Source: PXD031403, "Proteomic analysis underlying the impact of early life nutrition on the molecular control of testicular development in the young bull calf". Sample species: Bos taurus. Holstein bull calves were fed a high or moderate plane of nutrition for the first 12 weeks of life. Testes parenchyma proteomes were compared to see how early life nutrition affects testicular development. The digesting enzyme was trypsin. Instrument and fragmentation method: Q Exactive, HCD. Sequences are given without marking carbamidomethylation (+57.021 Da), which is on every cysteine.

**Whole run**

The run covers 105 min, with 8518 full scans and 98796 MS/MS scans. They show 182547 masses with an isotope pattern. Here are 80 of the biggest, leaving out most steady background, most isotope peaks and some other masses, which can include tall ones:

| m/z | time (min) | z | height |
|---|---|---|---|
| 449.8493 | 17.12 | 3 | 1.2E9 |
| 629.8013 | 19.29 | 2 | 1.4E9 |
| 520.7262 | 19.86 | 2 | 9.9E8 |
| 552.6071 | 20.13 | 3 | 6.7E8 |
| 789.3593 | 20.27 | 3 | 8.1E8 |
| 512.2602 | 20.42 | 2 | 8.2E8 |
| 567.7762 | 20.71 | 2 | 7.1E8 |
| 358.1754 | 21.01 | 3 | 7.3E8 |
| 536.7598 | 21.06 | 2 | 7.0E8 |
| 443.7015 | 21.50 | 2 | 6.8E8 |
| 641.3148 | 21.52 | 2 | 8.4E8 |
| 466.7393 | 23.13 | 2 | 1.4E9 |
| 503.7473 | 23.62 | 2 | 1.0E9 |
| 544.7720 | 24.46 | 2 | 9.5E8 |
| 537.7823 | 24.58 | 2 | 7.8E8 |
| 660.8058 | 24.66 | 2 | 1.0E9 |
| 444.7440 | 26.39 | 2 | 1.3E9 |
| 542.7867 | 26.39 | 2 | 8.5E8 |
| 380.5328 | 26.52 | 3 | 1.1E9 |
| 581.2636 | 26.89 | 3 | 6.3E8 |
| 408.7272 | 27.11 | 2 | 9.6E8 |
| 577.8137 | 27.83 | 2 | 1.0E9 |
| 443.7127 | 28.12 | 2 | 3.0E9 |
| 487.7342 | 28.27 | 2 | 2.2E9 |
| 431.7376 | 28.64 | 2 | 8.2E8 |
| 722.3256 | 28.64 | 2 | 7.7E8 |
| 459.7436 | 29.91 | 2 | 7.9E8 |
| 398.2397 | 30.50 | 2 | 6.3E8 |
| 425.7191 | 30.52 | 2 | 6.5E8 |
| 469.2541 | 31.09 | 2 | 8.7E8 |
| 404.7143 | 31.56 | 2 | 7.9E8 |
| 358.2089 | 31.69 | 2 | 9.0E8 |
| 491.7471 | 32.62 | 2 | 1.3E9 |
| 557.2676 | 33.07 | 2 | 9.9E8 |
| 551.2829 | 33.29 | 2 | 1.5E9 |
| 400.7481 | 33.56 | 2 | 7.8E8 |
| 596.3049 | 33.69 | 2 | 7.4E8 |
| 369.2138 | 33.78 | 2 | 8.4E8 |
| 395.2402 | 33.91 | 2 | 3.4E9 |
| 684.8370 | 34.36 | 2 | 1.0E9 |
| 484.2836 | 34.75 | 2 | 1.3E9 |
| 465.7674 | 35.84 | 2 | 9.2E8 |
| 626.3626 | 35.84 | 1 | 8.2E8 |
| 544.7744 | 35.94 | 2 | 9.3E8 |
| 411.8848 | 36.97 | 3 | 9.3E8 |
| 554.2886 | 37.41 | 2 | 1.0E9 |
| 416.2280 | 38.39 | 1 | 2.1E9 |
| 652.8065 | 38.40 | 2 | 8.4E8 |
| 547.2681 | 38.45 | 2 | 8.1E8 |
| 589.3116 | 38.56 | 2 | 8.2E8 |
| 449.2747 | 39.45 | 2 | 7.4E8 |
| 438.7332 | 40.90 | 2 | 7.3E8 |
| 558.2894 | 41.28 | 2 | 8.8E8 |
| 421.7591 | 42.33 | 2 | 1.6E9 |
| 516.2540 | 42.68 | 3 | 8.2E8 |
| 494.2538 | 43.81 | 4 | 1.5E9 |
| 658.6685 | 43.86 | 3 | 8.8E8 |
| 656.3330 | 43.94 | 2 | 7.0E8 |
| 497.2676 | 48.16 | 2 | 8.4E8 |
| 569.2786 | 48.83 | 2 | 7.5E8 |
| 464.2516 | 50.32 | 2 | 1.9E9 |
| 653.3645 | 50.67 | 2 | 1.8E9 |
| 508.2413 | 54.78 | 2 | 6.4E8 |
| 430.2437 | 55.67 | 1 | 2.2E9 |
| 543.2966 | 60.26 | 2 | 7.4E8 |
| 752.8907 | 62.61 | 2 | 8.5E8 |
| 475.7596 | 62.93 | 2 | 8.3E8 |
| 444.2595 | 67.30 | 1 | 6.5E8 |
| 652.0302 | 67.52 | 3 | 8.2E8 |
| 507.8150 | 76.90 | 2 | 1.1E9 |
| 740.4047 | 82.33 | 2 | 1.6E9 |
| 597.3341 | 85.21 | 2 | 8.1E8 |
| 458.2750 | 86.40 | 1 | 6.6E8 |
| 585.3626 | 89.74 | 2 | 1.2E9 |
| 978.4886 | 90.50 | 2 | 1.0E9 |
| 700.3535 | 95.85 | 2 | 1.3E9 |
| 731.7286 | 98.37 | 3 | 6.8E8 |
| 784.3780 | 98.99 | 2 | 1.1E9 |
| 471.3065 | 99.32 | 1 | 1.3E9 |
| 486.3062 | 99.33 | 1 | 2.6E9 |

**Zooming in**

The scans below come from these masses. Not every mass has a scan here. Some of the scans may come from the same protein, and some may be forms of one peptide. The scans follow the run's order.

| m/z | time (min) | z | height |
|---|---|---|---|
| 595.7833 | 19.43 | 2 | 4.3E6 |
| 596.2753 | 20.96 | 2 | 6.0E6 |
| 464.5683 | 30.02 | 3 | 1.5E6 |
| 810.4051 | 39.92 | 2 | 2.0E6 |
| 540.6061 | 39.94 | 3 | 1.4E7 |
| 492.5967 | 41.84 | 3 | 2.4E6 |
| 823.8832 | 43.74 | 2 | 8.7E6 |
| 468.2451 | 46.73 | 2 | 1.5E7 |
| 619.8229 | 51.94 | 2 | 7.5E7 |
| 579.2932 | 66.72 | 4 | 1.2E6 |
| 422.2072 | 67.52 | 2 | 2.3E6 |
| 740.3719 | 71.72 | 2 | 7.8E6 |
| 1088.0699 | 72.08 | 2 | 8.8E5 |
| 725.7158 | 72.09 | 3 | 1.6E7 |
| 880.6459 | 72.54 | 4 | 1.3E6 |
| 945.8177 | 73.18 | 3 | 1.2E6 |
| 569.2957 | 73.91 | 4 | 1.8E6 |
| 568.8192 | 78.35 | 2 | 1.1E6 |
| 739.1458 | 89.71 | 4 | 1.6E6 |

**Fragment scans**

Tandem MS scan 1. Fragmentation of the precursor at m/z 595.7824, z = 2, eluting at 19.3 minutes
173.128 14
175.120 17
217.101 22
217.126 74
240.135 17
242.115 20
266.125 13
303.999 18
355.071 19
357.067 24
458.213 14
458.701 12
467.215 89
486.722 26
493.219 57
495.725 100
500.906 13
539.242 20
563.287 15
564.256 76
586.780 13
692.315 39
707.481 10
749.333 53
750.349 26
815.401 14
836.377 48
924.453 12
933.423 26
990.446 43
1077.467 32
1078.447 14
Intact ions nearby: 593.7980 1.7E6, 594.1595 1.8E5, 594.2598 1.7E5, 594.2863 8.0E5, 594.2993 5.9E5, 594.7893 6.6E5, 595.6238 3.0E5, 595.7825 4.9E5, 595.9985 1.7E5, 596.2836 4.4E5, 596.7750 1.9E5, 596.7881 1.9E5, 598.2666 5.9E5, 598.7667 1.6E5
Plausible peptides:
1) LSGPSGQAGTCR (0.99)
From: AHNAK nucleoprotein (AHNAK, A0A3Q1NE82)
Assigned peaks: [(173.13, "a2+"), (175.12, "y1+"), (240.14, "b3-H2O+"), (242.12, "internal SGP"), (458.21, "y9-H2O++"), (458.70, "y9-NH3++"), (467.22, "y9++"), (486.72, "y10-H2O++"), (493.22, "y4+"), (495.73, "y10++"), (539.24, "y11++"), (564.26, "y5+"), (586.78, "precursor-H2O++"), (692.32, "y6+"), (749.33, "y7+"), (836.38, "y8+"), (933.42, "y9+"), (990.45, "y10+"), (1077.47, "y11+")]

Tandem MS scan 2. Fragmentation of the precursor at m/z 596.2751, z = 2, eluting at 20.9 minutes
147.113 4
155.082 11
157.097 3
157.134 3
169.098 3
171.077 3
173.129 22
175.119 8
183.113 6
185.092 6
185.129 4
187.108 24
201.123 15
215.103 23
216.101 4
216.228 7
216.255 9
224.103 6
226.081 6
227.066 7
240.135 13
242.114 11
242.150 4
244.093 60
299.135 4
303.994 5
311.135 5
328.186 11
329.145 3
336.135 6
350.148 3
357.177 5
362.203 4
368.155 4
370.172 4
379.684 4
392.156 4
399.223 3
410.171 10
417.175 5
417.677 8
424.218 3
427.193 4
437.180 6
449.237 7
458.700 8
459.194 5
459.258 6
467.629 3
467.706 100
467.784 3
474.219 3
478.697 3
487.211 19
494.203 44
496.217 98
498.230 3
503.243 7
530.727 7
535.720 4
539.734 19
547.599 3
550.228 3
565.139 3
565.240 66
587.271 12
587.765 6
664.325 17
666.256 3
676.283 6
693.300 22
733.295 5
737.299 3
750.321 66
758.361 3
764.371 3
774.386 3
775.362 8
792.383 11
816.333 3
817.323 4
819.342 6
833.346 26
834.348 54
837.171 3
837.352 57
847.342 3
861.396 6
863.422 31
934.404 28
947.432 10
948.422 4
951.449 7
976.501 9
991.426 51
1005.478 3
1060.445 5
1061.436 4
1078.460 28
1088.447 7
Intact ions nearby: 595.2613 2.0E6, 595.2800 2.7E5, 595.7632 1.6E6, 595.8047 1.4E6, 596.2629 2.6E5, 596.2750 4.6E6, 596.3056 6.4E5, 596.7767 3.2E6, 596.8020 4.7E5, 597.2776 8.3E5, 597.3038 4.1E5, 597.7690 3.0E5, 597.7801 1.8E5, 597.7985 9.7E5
Plausible peptides: not identified

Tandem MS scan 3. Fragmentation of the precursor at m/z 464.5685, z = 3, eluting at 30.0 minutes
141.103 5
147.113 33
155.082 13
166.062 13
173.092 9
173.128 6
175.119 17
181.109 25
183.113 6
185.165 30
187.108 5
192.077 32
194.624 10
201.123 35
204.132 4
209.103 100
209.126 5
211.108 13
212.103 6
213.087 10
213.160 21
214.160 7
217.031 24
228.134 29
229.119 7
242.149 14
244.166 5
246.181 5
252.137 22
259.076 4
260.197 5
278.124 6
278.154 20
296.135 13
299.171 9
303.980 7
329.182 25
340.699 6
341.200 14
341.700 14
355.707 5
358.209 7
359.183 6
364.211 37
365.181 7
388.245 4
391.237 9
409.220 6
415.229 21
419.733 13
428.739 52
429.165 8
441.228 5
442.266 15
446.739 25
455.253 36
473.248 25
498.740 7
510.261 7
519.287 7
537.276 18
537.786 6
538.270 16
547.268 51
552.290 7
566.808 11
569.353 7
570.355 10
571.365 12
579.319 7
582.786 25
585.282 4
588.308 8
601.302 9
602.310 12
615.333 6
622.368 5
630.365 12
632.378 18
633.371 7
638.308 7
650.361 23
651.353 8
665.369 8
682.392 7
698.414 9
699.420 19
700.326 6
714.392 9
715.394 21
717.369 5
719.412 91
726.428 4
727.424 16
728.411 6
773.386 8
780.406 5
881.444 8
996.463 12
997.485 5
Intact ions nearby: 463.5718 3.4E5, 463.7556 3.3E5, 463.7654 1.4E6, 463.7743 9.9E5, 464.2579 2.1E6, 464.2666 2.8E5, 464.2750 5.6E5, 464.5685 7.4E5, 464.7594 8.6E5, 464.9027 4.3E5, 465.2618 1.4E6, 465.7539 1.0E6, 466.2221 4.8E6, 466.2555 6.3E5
Plausible peptides:
1) VQAPDTDIHGPGGK (0.99)
From: AHNAK nucleoprotein (AHNAK, A0A3Q1NE82)
Assigned peaks: [(147.11, "y1+"), (187.11, "y2-NH3+"), (204.13, "y2+"), (211.11, "b2-NH3+"), (228.13, "b2+"), (299.17, "b3+"), (358.21, "y4+"), (365.18, "y11+++"), (415.23, "y5+"), (441.23, "y9++"), (498.74, "y10++"), (547.27, "y11++"), (552.29, "y6+"), (582.79, "y12++"), (638.31, "y13-NH3++"), (665.37, "y7+"), (780.41, "y8+"), (881.44, "y9+")]

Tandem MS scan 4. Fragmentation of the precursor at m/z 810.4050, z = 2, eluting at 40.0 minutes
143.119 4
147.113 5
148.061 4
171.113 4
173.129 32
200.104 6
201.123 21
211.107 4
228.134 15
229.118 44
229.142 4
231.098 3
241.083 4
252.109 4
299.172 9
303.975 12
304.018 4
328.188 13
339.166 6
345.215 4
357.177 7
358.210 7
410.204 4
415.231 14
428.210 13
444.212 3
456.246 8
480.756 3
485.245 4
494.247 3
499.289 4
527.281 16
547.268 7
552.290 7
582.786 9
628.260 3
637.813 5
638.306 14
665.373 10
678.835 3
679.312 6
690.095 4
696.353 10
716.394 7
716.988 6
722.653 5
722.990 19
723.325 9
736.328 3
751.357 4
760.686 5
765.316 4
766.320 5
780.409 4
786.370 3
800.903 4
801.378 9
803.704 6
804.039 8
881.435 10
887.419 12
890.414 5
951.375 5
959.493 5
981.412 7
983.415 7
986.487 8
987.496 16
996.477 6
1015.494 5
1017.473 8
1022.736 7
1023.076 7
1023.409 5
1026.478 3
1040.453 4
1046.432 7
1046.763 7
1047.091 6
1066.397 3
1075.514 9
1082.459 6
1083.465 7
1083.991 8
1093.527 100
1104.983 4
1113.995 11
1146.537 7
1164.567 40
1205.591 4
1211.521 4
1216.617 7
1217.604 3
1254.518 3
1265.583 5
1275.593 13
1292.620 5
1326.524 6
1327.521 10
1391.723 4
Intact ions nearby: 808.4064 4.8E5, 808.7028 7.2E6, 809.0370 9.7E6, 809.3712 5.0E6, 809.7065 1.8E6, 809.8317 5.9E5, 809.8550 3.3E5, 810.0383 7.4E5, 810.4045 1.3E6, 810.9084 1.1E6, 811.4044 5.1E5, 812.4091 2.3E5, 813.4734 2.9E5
Against scan 3, the neutral mass is about 228.11 Da heavier. Recurring here: that scan's y1+, y4+, y5+, y6+, y7+, y8+, y11++ and y12++. Shifted by that mass: that scan's b2+ to 456.25 (b4+ here), b3+ to 527.28 (b5+ here).
Plausible peptides:
1) VEVQAPDTDIHGPGGK (0.99)
From: AHNAK nucleoprotein (AHNAK, A0A3Q1NE82)
Assigned peaks: [(147.11, "y1+"), (200.10, "internal QA"), (201.12, "a2+"), (211.11, "b2-H2O+"), (228.13, "internal VQ"), (229.12, "b2+"), (299.17, "internal VQA"), (328.19, "b3+"), (339.17, "internal EVQ-H2O"), (357.18, "internal EVQ"), (358.21, "y4+"), (415.23, "y5+"), (456.25, "b4+"), (499.29, "a5+"), (527.28, "b5+"), (547.27, "y11++"), (552.29, "y6+"), (582.79, "y12++"), (637.81, "y13-H2O++"), (638.31, "y13-NH3++"), (665.37, "y7+"), (696.35, "y14++"), (780.41, "y8+"), (996.48, "y10+"), (1075.51, "y11-H2O+"), (1093.53, "y11+"), (1164.57, "y12+"), (1205.59, "b11+"), (1275.59, "y13-NH3+"), (1292.62, "y13+")]

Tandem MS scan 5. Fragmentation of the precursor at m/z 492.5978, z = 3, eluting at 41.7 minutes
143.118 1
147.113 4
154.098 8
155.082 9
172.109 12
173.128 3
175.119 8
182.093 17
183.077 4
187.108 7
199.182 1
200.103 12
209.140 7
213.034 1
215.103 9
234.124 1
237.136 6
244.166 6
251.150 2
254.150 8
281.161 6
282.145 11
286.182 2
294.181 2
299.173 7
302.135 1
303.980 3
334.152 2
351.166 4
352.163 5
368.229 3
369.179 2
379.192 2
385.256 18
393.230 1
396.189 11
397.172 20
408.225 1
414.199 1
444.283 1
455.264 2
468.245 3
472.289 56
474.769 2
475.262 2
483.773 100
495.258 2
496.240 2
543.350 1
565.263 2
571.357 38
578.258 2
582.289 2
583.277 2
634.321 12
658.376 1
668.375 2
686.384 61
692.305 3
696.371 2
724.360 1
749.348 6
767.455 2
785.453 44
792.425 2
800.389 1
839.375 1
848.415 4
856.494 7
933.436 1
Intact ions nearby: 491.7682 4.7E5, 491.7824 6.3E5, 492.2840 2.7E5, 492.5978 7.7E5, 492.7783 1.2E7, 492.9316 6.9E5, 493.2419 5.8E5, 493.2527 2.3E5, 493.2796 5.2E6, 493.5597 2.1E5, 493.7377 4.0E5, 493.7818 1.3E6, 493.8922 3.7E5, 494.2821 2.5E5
Plausible peptides:
1) GPSVKGEYDVTVPK (0.90)
From: AHNAK nucleoprotein (AHNAK, A0A3Q1NE82)
Assigned peaks: [(147.11, "y1+"), (155.08, "b2+"), (244.17, "y2+"), (444.28, "y4+"), (543.35, "y5+"), (658.38, "y6+"), (800.39, "b8-H2O+"), (933.44, "b9+")]

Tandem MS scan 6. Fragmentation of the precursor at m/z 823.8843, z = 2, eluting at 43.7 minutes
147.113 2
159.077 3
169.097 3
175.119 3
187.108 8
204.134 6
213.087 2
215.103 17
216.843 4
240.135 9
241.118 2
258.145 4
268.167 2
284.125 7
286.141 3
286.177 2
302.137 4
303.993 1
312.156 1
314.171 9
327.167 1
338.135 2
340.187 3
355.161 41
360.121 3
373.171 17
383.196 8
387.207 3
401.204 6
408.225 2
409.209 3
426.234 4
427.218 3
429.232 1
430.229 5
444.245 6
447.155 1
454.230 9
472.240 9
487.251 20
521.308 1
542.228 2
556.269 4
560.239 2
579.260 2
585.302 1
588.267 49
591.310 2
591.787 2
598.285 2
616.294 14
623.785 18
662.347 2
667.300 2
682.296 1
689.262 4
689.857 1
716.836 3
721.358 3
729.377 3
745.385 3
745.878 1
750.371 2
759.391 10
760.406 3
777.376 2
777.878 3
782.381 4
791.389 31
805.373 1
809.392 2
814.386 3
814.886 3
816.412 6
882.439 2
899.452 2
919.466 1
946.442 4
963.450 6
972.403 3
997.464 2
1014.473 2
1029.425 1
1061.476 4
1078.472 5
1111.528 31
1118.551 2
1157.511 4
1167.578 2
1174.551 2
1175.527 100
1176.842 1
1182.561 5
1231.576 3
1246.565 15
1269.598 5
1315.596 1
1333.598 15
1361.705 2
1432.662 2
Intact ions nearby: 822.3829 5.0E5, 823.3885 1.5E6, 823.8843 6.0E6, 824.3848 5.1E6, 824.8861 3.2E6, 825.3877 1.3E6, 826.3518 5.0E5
Plausible peptides:
1) VDVSAPDM(+15.99)SIEGPEGK (0.99)
From: AHNAK nucleoprotein (AHNAK, A0A3Q1NE82)
Assigned peaks: [(147.11, "y1+"), (159.08, "internal SA"), (169.10, "internal AP"), (187.11, "a2+"), (204.13, "y2+"), (213.09, "internal PD"), (215.10, "b2+"), (240.14, "internal VSA-H2O"), (258.15, "internal VSA"), (284.13, "internal APD"), (286.18, "a3+"), (302.14, "internal DVS"), (314.17, "b3+"), (360.12, "internal PDM(+15.99)"), (373.17, "internal DVSA"), (383.20, "b4-H2O+"), (401.20, "b4+"), (430.23, "y4+"), (444.25, "a5+"), (447.16, "internal PDM(+15.99)S"), (454.23, "b5-H2O+"), (472.24, "b5+"), (487.25, "y5+"), (556.27, "y11-CH4SO++"), (560.24, "internal PDM(+15.99)SI"), (579.26, "y11-H2O++"), (588.27, "y11++"), (591.79, "y12-CH4SO++"), (598.29, "y6-H2O+"), (616.29, "y6+"), (623.79, "y12++"), (667.30, "y13++"), (716.84, "y14++"), (729.38, "y7+"), (814.89, "precursor-H2O++"), (816.41, "y8+"), (899.45, "y9-CH4SO+"), (963.45, "y9+"), (1014.47, "y10-CH4SO+"), (1078.47, "y10+"), (1111.53, "y11-CH4SO+"), (1157.51, "y11-H2O+"), (1175.53, "y11+"), (1182.56, "y12-CH4SO+"), (1246.57, "y12+"), (1269.60, "y13-CH4SO+"), (1315.60, "y13-H2O+"), (1333.60, "y13+"), (1432.66, "y14+")]

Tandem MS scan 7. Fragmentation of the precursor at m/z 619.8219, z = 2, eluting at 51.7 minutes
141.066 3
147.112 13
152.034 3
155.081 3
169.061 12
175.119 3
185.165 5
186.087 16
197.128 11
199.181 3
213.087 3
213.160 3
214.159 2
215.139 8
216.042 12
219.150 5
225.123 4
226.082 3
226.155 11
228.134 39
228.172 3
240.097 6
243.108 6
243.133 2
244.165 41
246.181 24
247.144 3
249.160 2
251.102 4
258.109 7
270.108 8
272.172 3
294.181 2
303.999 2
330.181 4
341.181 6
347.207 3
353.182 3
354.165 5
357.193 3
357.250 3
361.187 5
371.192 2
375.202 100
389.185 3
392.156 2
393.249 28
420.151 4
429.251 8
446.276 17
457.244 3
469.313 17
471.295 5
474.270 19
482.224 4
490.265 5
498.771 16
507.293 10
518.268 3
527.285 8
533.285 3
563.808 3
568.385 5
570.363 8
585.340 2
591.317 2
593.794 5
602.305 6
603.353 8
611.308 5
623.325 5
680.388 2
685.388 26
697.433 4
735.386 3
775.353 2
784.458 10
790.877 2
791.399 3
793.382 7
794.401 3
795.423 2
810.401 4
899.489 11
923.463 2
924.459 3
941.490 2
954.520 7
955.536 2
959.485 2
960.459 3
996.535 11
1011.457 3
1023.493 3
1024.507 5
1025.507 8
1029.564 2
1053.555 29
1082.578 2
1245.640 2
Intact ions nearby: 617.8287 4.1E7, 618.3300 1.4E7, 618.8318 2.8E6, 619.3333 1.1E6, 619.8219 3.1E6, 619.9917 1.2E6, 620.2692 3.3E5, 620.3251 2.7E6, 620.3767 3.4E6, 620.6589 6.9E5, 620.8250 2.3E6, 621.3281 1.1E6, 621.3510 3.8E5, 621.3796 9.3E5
Plausible peptides:
1) GQGPDVDVNLPK (0.99)
From: AHNAK nucleoprotein (AHNAK, A0A3Q1NE82)
Assigned peaks: [(147.11, "y1+"), (169.06, "b2-NH3+"), (186.09, "b2+"), (226.08, "b3-NH3+"), (226.16, "y2-H2O+"), (243.11, "b3+"), (244.17, "y2+"), (270.11, "internal GPD"), (357.25, "y3+"), (471.30, "y4+"), (490.27, "y9-NH3++"), (498.77, "y9++"), (527.29, "y10++"), (570.36, "y5+"), (591.32, "y11++"), (611.31, "precursor-NH3++"), (685.39, "y6+"), (784.46, "y7+"), (899.49, "y8+"), (996.54, "y9+"), (1053.56, "y10+")]

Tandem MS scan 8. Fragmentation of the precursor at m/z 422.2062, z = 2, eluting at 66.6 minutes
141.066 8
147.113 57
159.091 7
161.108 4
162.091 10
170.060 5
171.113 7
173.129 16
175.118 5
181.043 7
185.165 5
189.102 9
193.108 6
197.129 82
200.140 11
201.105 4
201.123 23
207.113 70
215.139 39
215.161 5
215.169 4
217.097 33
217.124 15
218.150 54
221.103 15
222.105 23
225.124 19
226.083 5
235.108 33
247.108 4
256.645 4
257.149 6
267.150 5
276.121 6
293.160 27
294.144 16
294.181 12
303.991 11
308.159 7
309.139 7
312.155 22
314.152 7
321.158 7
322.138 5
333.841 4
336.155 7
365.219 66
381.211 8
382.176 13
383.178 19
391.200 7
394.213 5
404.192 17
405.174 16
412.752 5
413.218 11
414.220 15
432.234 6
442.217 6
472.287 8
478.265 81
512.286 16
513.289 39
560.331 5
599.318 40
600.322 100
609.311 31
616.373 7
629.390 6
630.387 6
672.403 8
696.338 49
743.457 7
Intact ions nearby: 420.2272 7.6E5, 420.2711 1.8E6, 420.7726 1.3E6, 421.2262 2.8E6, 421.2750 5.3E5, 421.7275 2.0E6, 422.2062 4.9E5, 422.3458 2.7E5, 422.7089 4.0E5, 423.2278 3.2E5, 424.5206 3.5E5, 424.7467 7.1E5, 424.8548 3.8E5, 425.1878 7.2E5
Plausible peptides:
1) FSMPSFK (0.99)
From: AHNAK nucleoprotein (AHNAK, A0A3Q1NE82)
Assigned peaks: [(147.11, "y1+"), (207.11, "a2+"), (217.10, "b2-H2O+"), (235.11, "b2+"), (294.18, "y2+"), (381.21, "y3+"), (478.27, "y4+"), (609.31, "y5+"), (696.34, "y6+")]

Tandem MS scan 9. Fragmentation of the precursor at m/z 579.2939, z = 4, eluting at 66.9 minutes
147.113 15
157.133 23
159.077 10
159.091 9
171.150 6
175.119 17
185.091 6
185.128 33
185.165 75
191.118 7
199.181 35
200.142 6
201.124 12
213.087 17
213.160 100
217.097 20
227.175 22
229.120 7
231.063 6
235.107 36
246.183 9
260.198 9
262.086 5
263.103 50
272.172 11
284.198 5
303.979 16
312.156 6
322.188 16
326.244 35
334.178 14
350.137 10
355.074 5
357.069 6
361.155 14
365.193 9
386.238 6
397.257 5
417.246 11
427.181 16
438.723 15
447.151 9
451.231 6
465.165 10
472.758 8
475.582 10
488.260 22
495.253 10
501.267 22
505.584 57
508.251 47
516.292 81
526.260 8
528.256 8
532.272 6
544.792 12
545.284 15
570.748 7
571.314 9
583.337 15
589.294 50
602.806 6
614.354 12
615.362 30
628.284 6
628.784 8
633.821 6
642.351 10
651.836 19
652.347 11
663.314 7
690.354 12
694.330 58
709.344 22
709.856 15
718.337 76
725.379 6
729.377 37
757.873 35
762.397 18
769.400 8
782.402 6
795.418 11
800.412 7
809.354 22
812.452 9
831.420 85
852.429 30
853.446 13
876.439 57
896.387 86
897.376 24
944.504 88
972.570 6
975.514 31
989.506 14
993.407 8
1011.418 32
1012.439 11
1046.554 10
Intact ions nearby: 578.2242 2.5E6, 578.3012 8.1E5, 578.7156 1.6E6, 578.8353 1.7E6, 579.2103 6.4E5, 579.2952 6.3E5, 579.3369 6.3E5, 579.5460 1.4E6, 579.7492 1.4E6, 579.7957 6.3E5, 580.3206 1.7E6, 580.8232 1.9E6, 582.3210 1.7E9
Plausible peptides:
1) SAKVDIDAPDVDVHGPDWHLK (0.99)
From: AHNAK nucleoprotein (AHNAK, A0A3Q1NE82)
Assigned peaks: [(147.11, "y1+"), (159.08, "b2+"), (159.09, "immonium W"), (260.20, "y2+"), (365.19, "b7++"), (386.24, "b4+"), (397.26, "y3+"), (495.25, "y8++"), (501.27, "b5+"), (505.58, "y13+++"), (544.79, "y9++"), (583.34, "y4+"), (614.35, "b6+"), (651.84, "y11++"), (709.34, "y12++"), (729.38, "b7+"), (757.87, "y13++"), (782.40, "b8-H2O+"), (795.42, "y6+"), (800.41, "b8+"), (852.43, "y7+"), (989.51, "y8+")]
Further peaks fit a co-eluting peptide: FDSDWGEFR, charge 2, m/z 579.75; its peaks: y1+ 175.12, b2+ 263.10, y2+ 322.19, b3+ 350.14, y3+ 451.23, b4+ 465.17, y4+ 508.25, y5+ 694.33, y6+ 809.35, y7+ 896.39, y8+ 1011.42

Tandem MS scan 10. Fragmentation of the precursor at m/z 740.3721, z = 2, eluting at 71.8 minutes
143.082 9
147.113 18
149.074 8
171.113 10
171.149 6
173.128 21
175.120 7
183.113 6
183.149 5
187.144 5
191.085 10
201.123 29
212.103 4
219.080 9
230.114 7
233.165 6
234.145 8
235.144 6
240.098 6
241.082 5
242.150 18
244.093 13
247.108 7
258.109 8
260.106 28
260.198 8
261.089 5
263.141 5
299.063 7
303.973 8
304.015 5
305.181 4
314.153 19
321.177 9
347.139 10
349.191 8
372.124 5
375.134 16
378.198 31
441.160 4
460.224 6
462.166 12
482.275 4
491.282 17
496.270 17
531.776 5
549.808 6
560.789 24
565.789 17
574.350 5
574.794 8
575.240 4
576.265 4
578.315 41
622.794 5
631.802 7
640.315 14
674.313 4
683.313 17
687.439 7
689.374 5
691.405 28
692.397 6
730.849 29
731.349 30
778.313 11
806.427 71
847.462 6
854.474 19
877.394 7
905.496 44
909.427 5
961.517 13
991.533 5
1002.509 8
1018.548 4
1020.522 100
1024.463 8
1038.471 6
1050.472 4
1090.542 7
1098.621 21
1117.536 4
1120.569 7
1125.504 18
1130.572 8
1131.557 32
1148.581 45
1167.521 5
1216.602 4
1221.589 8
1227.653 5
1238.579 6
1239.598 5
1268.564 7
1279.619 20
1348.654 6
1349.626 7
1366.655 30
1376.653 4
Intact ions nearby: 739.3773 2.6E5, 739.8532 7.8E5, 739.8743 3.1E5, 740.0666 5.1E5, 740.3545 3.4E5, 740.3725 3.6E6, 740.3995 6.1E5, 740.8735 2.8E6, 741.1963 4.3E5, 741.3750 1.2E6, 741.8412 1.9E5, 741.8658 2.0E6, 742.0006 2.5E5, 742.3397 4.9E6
Plausible peptides:
1) ISMQDVDLSLGSSK (0.99)
From: AHNAK nucleoprotein (AHNAK, A0A3Q1NE82)
Assigned peaks: [(147.11, "y1+"), (171.11, "internal LG"), (173.13, "a2+"), (183.11, "b2-H2O+"), (191.09, "internal SM-CO"), (201.12, "b2+"), (219.08, "internal SM"), (234.15, "y2+"), (244.09, "internal QD"), (260.11, "internal MQ"), (314.15, "b3-H2O+"), (321.18, "y3+"), (347.14, "internal SMQ"), (375.13, "internal MQD"), (378.20, "y4+"), (460.22, "b4+"), (462.17, "internal SMQD"), (491.28, "y5+"), (565.79, "y11-H2O++"), (574.79, "y11++"), (578.32, "y6+"), (631.80, "y12-NH3++"), (640.32, "y12++"), (674.31, "b6+"), (691.41, "y7+"), (806.43, "y8+"), (905.50, "y9+"), (1002.51, "y10-H2O+"), (1020.52, "y10+"), (1130.57, "y11-H2O+"), (1131.56, "y11-NH3+"), (1148.58, "y11+"), (1279.62, "y12+"), (1348.65, "y13-H2O+"), (1349.63, "y13-NH3+"), (1366.66, "y13+")]
Further peaks fit a co-eluting peptide: RLEAELAAHEPAIQGVLDTGK, charge 3, m/z 740.07; its peaks: y3+ 305.18, b8+ 854.47, b9+ 991.53, y11+ 1098.62, b10+ 1120.57, y12+ 1227.65

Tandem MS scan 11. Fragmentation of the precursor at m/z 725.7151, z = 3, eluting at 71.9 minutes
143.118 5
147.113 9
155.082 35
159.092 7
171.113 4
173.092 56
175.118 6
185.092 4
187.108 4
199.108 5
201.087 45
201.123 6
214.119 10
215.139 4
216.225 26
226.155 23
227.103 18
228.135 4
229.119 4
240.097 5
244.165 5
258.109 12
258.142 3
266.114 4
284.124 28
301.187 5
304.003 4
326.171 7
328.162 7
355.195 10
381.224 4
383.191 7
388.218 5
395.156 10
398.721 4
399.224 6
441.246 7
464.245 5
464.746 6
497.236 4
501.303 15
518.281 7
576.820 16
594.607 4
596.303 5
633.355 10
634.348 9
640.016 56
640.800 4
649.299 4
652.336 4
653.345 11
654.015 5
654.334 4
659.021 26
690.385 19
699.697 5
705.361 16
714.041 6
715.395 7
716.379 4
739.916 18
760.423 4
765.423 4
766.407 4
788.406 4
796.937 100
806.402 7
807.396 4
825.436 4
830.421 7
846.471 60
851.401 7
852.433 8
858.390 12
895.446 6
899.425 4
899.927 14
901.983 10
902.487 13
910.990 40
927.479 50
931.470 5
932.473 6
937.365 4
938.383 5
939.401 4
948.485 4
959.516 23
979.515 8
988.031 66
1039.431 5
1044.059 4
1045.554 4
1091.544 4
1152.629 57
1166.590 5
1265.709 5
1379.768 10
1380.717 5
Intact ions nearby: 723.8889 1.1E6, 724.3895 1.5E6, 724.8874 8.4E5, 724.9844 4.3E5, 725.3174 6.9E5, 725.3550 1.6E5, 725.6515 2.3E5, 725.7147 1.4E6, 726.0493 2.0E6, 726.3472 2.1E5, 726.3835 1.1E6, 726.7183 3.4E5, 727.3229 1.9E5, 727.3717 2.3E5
Plausible peptides:
1) AEGPEVNVNLPKPDVDISGPK (0.99)
From: AHNAK nucleoprotein (AHNAK, A0A3Q1NE82)
Assigned peaks: [(147.11, "y1+"), (155.08, "internal GP"), (173.09, "a2+"), (199.11, "internal PE-CO"), (201.09, "b2+"), (201.12, "internal IS"), (214.12, "internal VN"), (226.16, "y2-H2O+"), (227.10, "internal PE"), (228.14, "internal NL"), (229.12, "internal EV"), (240.10, "b3-H2O+"), (244.17, "y2+"), (258.11, "b3+"), (266.11, "internal EGP-H2O"), (284.12, "internal EGP"), (301.19, "y3+"), (326.17, "internal PEV"), (328.16, "internal NVN"), (355.20, "internal ISGP"), (383.19, "internal GPEV"), (388.22, "y4+"), (441.25, "internal NVNL"), (464.25, "y9++"), (464.75, "y9++ M+1"), (501.30, "y5+"), (576.82, "y11++"), (633.36, "y12++"), (640.02, "y18+++"), (659.02, "y19+++"), (690.39, "y13++"), (715.40, "y7+"), (739.92, "y14++"), (796.94, "y15++"), (830.42, "y8+"), (846.47, "y16++"), (901.98, "y17-H2O++"), (902.49, "y17-NH3++"), (910.99, "y17++"), (927.48, "y9+"), (959.52, "y18++"), (979.52, "y19-NH3++"), (988.03, "y19++"), (1152.63, "y11+"), (1265.71, "y12+"), (1379.77, "y13+")]

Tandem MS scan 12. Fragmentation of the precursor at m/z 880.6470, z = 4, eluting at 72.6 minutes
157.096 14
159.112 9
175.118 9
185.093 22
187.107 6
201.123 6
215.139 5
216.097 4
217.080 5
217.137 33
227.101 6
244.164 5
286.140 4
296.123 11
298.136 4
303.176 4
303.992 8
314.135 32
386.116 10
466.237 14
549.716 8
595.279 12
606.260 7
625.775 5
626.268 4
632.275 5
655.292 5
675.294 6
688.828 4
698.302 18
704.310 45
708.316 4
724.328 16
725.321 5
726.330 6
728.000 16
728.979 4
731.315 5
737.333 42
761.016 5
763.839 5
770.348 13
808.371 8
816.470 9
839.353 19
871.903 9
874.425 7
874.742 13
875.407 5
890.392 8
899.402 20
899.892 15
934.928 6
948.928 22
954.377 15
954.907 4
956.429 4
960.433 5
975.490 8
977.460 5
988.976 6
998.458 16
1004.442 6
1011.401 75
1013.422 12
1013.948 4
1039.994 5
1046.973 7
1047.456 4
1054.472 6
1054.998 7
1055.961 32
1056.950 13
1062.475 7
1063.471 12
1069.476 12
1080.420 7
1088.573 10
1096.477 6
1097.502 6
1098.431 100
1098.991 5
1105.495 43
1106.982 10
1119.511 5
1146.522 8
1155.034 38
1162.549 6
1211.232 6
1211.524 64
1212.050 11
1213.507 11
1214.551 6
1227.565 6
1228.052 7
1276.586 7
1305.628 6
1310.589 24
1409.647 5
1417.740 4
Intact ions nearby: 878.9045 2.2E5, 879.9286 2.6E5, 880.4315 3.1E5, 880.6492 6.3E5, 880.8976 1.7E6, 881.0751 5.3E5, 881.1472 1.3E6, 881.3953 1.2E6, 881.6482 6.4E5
Plausible peptides:
1) SPEPGQTWTHEVFSSHSSEVVLSGDDEEYQR (0.99)
From: AHNAK nucleoprotein (AHNAK, A0A3Q1NE82)
Assigned peaks: [(157.10, "a2+"), (175.12, "y1+"), (185.09, "b2+"), (201.12, "internal LS"), (217.08, "internal SE"), (227.10, "internal PE"), (286.14, "a3+"), (296.12, "b3-H2O+"), (303.18, "y2+"), (314.14, "b3+"), (466.24, "y3+"), (549.72, "y9++"), (595.28, "y4+"), (606.26, "y10++"), (625.78, "b11++"), (632.28, "b17+++"), (675.29, "y18+++"), (704.31, "b19+++"), (724.33, "y5+"), (737.33, "b20+++"), (770.35, "b21+++"), (839.35, "y6+"), (954.38, "y7+"), (960.43, "y17-NH3++"), (1011.40, "y8+"), (1046.97, "b19-H2O++"), (1047.46, "b19-NH3++"), (1055.96, "b19++"), (1069.48, "y28+++"), (1080.42, "y9-H2O+"), (1096.48, "b20-H2O++"), (1098.43, "y9+"), (1105.50, "b20++"), (1146.52, "b21-NH3++"), (1155.03, "b21++"), (1211.52, "y10+"), (1310.59, "y11+"), (1409.65, "y12+")]

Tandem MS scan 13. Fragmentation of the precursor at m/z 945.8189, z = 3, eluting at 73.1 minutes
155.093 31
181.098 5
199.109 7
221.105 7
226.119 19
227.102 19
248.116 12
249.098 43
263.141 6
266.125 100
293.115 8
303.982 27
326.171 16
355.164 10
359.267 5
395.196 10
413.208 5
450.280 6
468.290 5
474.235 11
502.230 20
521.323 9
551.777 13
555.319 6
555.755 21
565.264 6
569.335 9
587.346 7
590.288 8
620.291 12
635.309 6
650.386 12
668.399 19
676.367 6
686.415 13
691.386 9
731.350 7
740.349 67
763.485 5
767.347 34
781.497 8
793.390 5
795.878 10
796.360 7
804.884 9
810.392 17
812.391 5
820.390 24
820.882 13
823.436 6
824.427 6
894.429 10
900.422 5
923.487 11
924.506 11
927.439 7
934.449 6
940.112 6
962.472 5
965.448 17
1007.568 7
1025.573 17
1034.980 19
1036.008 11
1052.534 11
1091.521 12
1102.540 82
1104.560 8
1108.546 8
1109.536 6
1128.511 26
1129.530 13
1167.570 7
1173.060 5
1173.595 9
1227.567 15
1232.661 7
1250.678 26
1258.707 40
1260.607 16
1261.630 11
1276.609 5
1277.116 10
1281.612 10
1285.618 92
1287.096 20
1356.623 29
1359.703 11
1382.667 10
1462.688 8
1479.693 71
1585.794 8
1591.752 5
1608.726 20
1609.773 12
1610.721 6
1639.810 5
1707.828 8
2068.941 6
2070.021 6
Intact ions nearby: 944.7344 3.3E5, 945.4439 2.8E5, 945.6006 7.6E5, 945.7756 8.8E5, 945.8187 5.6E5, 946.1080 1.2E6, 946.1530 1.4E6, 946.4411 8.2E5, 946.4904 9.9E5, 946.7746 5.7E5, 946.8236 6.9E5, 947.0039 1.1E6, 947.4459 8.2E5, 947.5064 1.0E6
Plausible peptides:
1) PGLTVAGSIQTPQPEVSAPSANTEGLEGK (0.80)
From: AHNAK nucleoprotein (AHNAK, A0A3Q1NE82), if the peptide is right
Assigned peaks: [(450.28, "b5-H2O+"), (468.29, "b5+"), (551.78, "y11++"), (793.39, "y16++"), (924.51, "b10+"), (1007.57, "b11-H2O+"), (1025.57, "b11+"), (1102.54, "y11+"), (1173.60, "y12+"), (1232.66, "b13-H2O+"), (1250.68, "b13+"), (1260.61, "y13+"), (1359.70, "y14+"), (1585.79, "y16+")]

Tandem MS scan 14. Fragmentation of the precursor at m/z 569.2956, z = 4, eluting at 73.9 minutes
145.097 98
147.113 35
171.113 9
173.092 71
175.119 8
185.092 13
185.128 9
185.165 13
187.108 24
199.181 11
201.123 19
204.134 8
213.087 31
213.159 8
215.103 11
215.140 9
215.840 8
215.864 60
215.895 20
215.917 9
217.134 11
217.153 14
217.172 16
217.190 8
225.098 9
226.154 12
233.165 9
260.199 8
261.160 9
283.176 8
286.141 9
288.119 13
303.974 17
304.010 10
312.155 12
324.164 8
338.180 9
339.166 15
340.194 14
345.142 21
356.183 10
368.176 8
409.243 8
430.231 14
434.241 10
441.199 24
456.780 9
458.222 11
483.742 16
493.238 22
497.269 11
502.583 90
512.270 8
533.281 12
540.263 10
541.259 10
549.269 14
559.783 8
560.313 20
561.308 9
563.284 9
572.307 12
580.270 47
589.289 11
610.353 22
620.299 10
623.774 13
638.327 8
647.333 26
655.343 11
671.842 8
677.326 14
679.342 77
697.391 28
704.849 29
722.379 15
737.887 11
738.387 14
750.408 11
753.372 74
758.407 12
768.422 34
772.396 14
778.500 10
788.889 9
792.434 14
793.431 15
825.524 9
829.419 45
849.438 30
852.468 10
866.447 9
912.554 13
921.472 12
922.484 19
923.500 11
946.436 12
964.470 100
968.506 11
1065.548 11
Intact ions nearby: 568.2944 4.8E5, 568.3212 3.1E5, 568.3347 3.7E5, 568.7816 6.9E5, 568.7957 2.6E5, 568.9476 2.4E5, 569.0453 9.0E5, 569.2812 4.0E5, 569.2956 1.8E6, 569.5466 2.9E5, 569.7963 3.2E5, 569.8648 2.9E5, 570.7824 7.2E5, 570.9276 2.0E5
Plausible peptides:
1) GPKVDLSAPDVEVHGPDWNLK via the M+1 peak (0.99)
From: AHNAK nucleoprotein (AHNAK, A0A3Q1NE82)
Assigned peaks: [(147.11, "y1+"), (260.20, "y2+"), (283.18, "b3+"), (312.16, "internal PDV"), (338.18, "y5++"), (340.19, "b7-H2O++"), (441.20, "internal PDVE"), (483.74, "y8++"), (497.27, "b5+"), (502.58, "y13+++"), (533.28, "y9++"), (540.26, "internal PDVEV"), (560.31, "y4+"), (589.29, "y10-NH3++"), (610.35, "b6+"), (638.33, "y11-H2O++"), (647.33, "y11++"), (677.33, "internal PDVEVH"), (697.39, "b7+"), (704.85, "y12++"), (750.41, "b8-H2O+"), (753.37, "y13++"), (768.42, "b8+"), (772.40, "y6+"), (788.89, "y14++"), (829.42, "y7+"), (1065.55, "y9+")]

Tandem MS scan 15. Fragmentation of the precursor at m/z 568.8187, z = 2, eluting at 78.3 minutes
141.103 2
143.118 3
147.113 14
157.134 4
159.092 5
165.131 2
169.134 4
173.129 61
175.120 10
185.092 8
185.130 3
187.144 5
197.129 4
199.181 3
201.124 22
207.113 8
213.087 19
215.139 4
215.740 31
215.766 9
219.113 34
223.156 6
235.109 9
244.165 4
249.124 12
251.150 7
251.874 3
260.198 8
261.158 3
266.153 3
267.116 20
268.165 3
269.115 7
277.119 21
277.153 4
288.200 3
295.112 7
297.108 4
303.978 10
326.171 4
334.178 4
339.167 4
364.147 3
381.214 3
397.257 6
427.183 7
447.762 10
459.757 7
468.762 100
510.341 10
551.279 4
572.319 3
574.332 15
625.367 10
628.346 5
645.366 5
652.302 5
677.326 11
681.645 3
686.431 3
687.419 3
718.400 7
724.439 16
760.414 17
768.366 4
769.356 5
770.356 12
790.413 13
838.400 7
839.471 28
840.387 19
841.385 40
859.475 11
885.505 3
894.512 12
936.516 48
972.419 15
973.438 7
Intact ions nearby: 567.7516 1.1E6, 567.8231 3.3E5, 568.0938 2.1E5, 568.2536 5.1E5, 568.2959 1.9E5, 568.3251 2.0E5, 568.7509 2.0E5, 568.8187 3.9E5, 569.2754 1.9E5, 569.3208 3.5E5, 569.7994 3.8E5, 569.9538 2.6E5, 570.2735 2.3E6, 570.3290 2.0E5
Plausible peptides:
1) SIPDVDLHLK (0.99)
From: AHNAK nucleoprotein (AHNAK, A0A3Q1NE82)
Assigned peaks: [(147.11, "y1+"), (173.13, "a2+"), (201.12, "b2+"), (260.20, "y2+"), (326.17, "internal IPD"), (397.26, "y3+"), (427.18, "internal PDVD"), (459.76, "y8-H2O++"), (468.76, "y8++"), (510.34, "y4+"), (625.37, "y5+"), (677.33, "internal PDVDLH"), (724.44, "y6+"), (839.47, "y7+"), (936.52, "y8+")]

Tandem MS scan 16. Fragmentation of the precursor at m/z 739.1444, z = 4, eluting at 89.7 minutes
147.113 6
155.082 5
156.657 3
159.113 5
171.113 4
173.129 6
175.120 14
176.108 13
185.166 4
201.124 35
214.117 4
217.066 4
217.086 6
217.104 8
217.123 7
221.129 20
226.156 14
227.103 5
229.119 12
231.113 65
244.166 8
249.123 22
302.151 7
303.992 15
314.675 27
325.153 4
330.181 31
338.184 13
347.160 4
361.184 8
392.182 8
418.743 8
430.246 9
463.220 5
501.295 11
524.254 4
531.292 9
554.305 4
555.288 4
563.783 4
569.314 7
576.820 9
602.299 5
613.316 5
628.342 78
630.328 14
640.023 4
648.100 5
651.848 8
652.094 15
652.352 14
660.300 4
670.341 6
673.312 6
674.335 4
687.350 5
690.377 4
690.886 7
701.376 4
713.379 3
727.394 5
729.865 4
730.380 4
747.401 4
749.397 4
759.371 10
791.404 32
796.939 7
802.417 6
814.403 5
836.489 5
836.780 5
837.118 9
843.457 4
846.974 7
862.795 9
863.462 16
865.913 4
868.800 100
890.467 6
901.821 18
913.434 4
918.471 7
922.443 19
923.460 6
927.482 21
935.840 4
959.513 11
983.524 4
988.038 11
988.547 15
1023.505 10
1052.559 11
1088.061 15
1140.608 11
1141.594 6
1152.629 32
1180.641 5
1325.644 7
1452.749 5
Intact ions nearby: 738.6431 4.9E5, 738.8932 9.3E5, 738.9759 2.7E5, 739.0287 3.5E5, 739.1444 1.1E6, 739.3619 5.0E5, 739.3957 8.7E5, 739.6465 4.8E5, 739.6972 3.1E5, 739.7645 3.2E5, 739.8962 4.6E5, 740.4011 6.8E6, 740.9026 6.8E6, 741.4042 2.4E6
Plausible peptides:
1) FTVPGFKAEGPEVNVNLPKPDVDISGPK via the M+2 peak (0.90)
From: AHNAK nucleoprotein (AHNAK, A0A3Q1NE82)
Assigned peaks: [(147.11, "y1+"), (221.13, "a2+"), (226.16, "y2-H2O+"), (231.11, "b2-H2O+"), (244.17, "y2+"), (249.12, "b2+"), (302.15, "internal PGF"), (330.18, "b3-H2O+"), (430.25, "internal PGFK"), (501.30, "y5+"), (576.82, "y11++"), (630.33, "internal PGFKAE"), (640.02, "y18+++"), (651.85, "y25++++"), (652.09, "y25++++ M+1"), (690.38, "y13++"), (796.94, "y15++"), (868.80, "y25+++"), (901.82, "y26+++"), (927.48, "y9+"), (959.51, "y18++"), (988.04, "y19++"), (988.55, "y19++ M+1"), (1052.56, "y20++"), (1088.06, "y21++"), (1152.63, "y11+")]

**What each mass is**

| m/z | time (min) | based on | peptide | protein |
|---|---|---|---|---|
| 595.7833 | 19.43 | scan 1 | LSGPSGQAGTCR | AHNAK |
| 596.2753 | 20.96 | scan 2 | unknown | - |
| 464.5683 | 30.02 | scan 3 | VQAPDTDIHGPGGK | AHNAK |
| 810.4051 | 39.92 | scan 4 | VEVQAPDTDIHGPGGK | AHNAK |
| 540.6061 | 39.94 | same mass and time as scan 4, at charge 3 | VEVQAPDTDIHGPGGK | AHNAK |
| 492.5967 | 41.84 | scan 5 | GPSVKGEYDVTVPK | AHNAK |
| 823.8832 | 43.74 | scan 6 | VDVSAPDM(+15.99)SIEGPEGK | AHNAK |
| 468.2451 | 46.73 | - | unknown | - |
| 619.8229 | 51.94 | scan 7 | GQGPDVDVNLPK | AHNAK |
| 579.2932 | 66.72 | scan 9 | SAKVDIDAPDVDVHGPDWHLK | AHNAK |
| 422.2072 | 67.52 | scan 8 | FSMPSFK | AHNAK |
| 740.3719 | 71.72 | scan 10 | ISMQDVDLSLGSSK | AHNAK |
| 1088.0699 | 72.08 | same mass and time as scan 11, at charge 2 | AEGPEVNVNLPKPDVDISGPK | AHNAK |
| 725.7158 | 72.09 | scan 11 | AEGPEVNVNLPKPDVDISGPK | AHNAK |
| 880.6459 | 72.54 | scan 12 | SPEPGQTWTHEVFSSHSSEVVLSGDDEEYQR | AHNAK |
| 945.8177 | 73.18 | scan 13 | PGLTVAGSIQTPQPEVSAPSANTEGLEGK (uncertain) | AHNAK, if the peptide is right |
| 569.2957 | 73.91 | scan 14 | GPKVDLSAPDVEVHGPDWNLK via the M+1 peak | AHNAK |
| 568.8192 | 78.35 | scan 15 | SIPDVDLHLK | AHNAK |
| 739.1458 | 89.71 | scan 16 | FTVPGFKAEGPEVNVNLPKPDVDISGPK via the M+2 peak | AHNAK |

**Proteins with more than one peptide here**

- Scans 1, 3, 4, 5, 6, 7, 8, 9, 10, 11, 12, 14, 15 and 16: 14 peptides of AHNAK nucleoprotein (AHNAK, A0A3Q1NE82). These scans cover residues 94-124, 415-430, 502-515, 559-570, 759-802, 821-844, 858-878, 979-999 and 1136-1154 of its 5640 residues. Scan 13 may belong here too.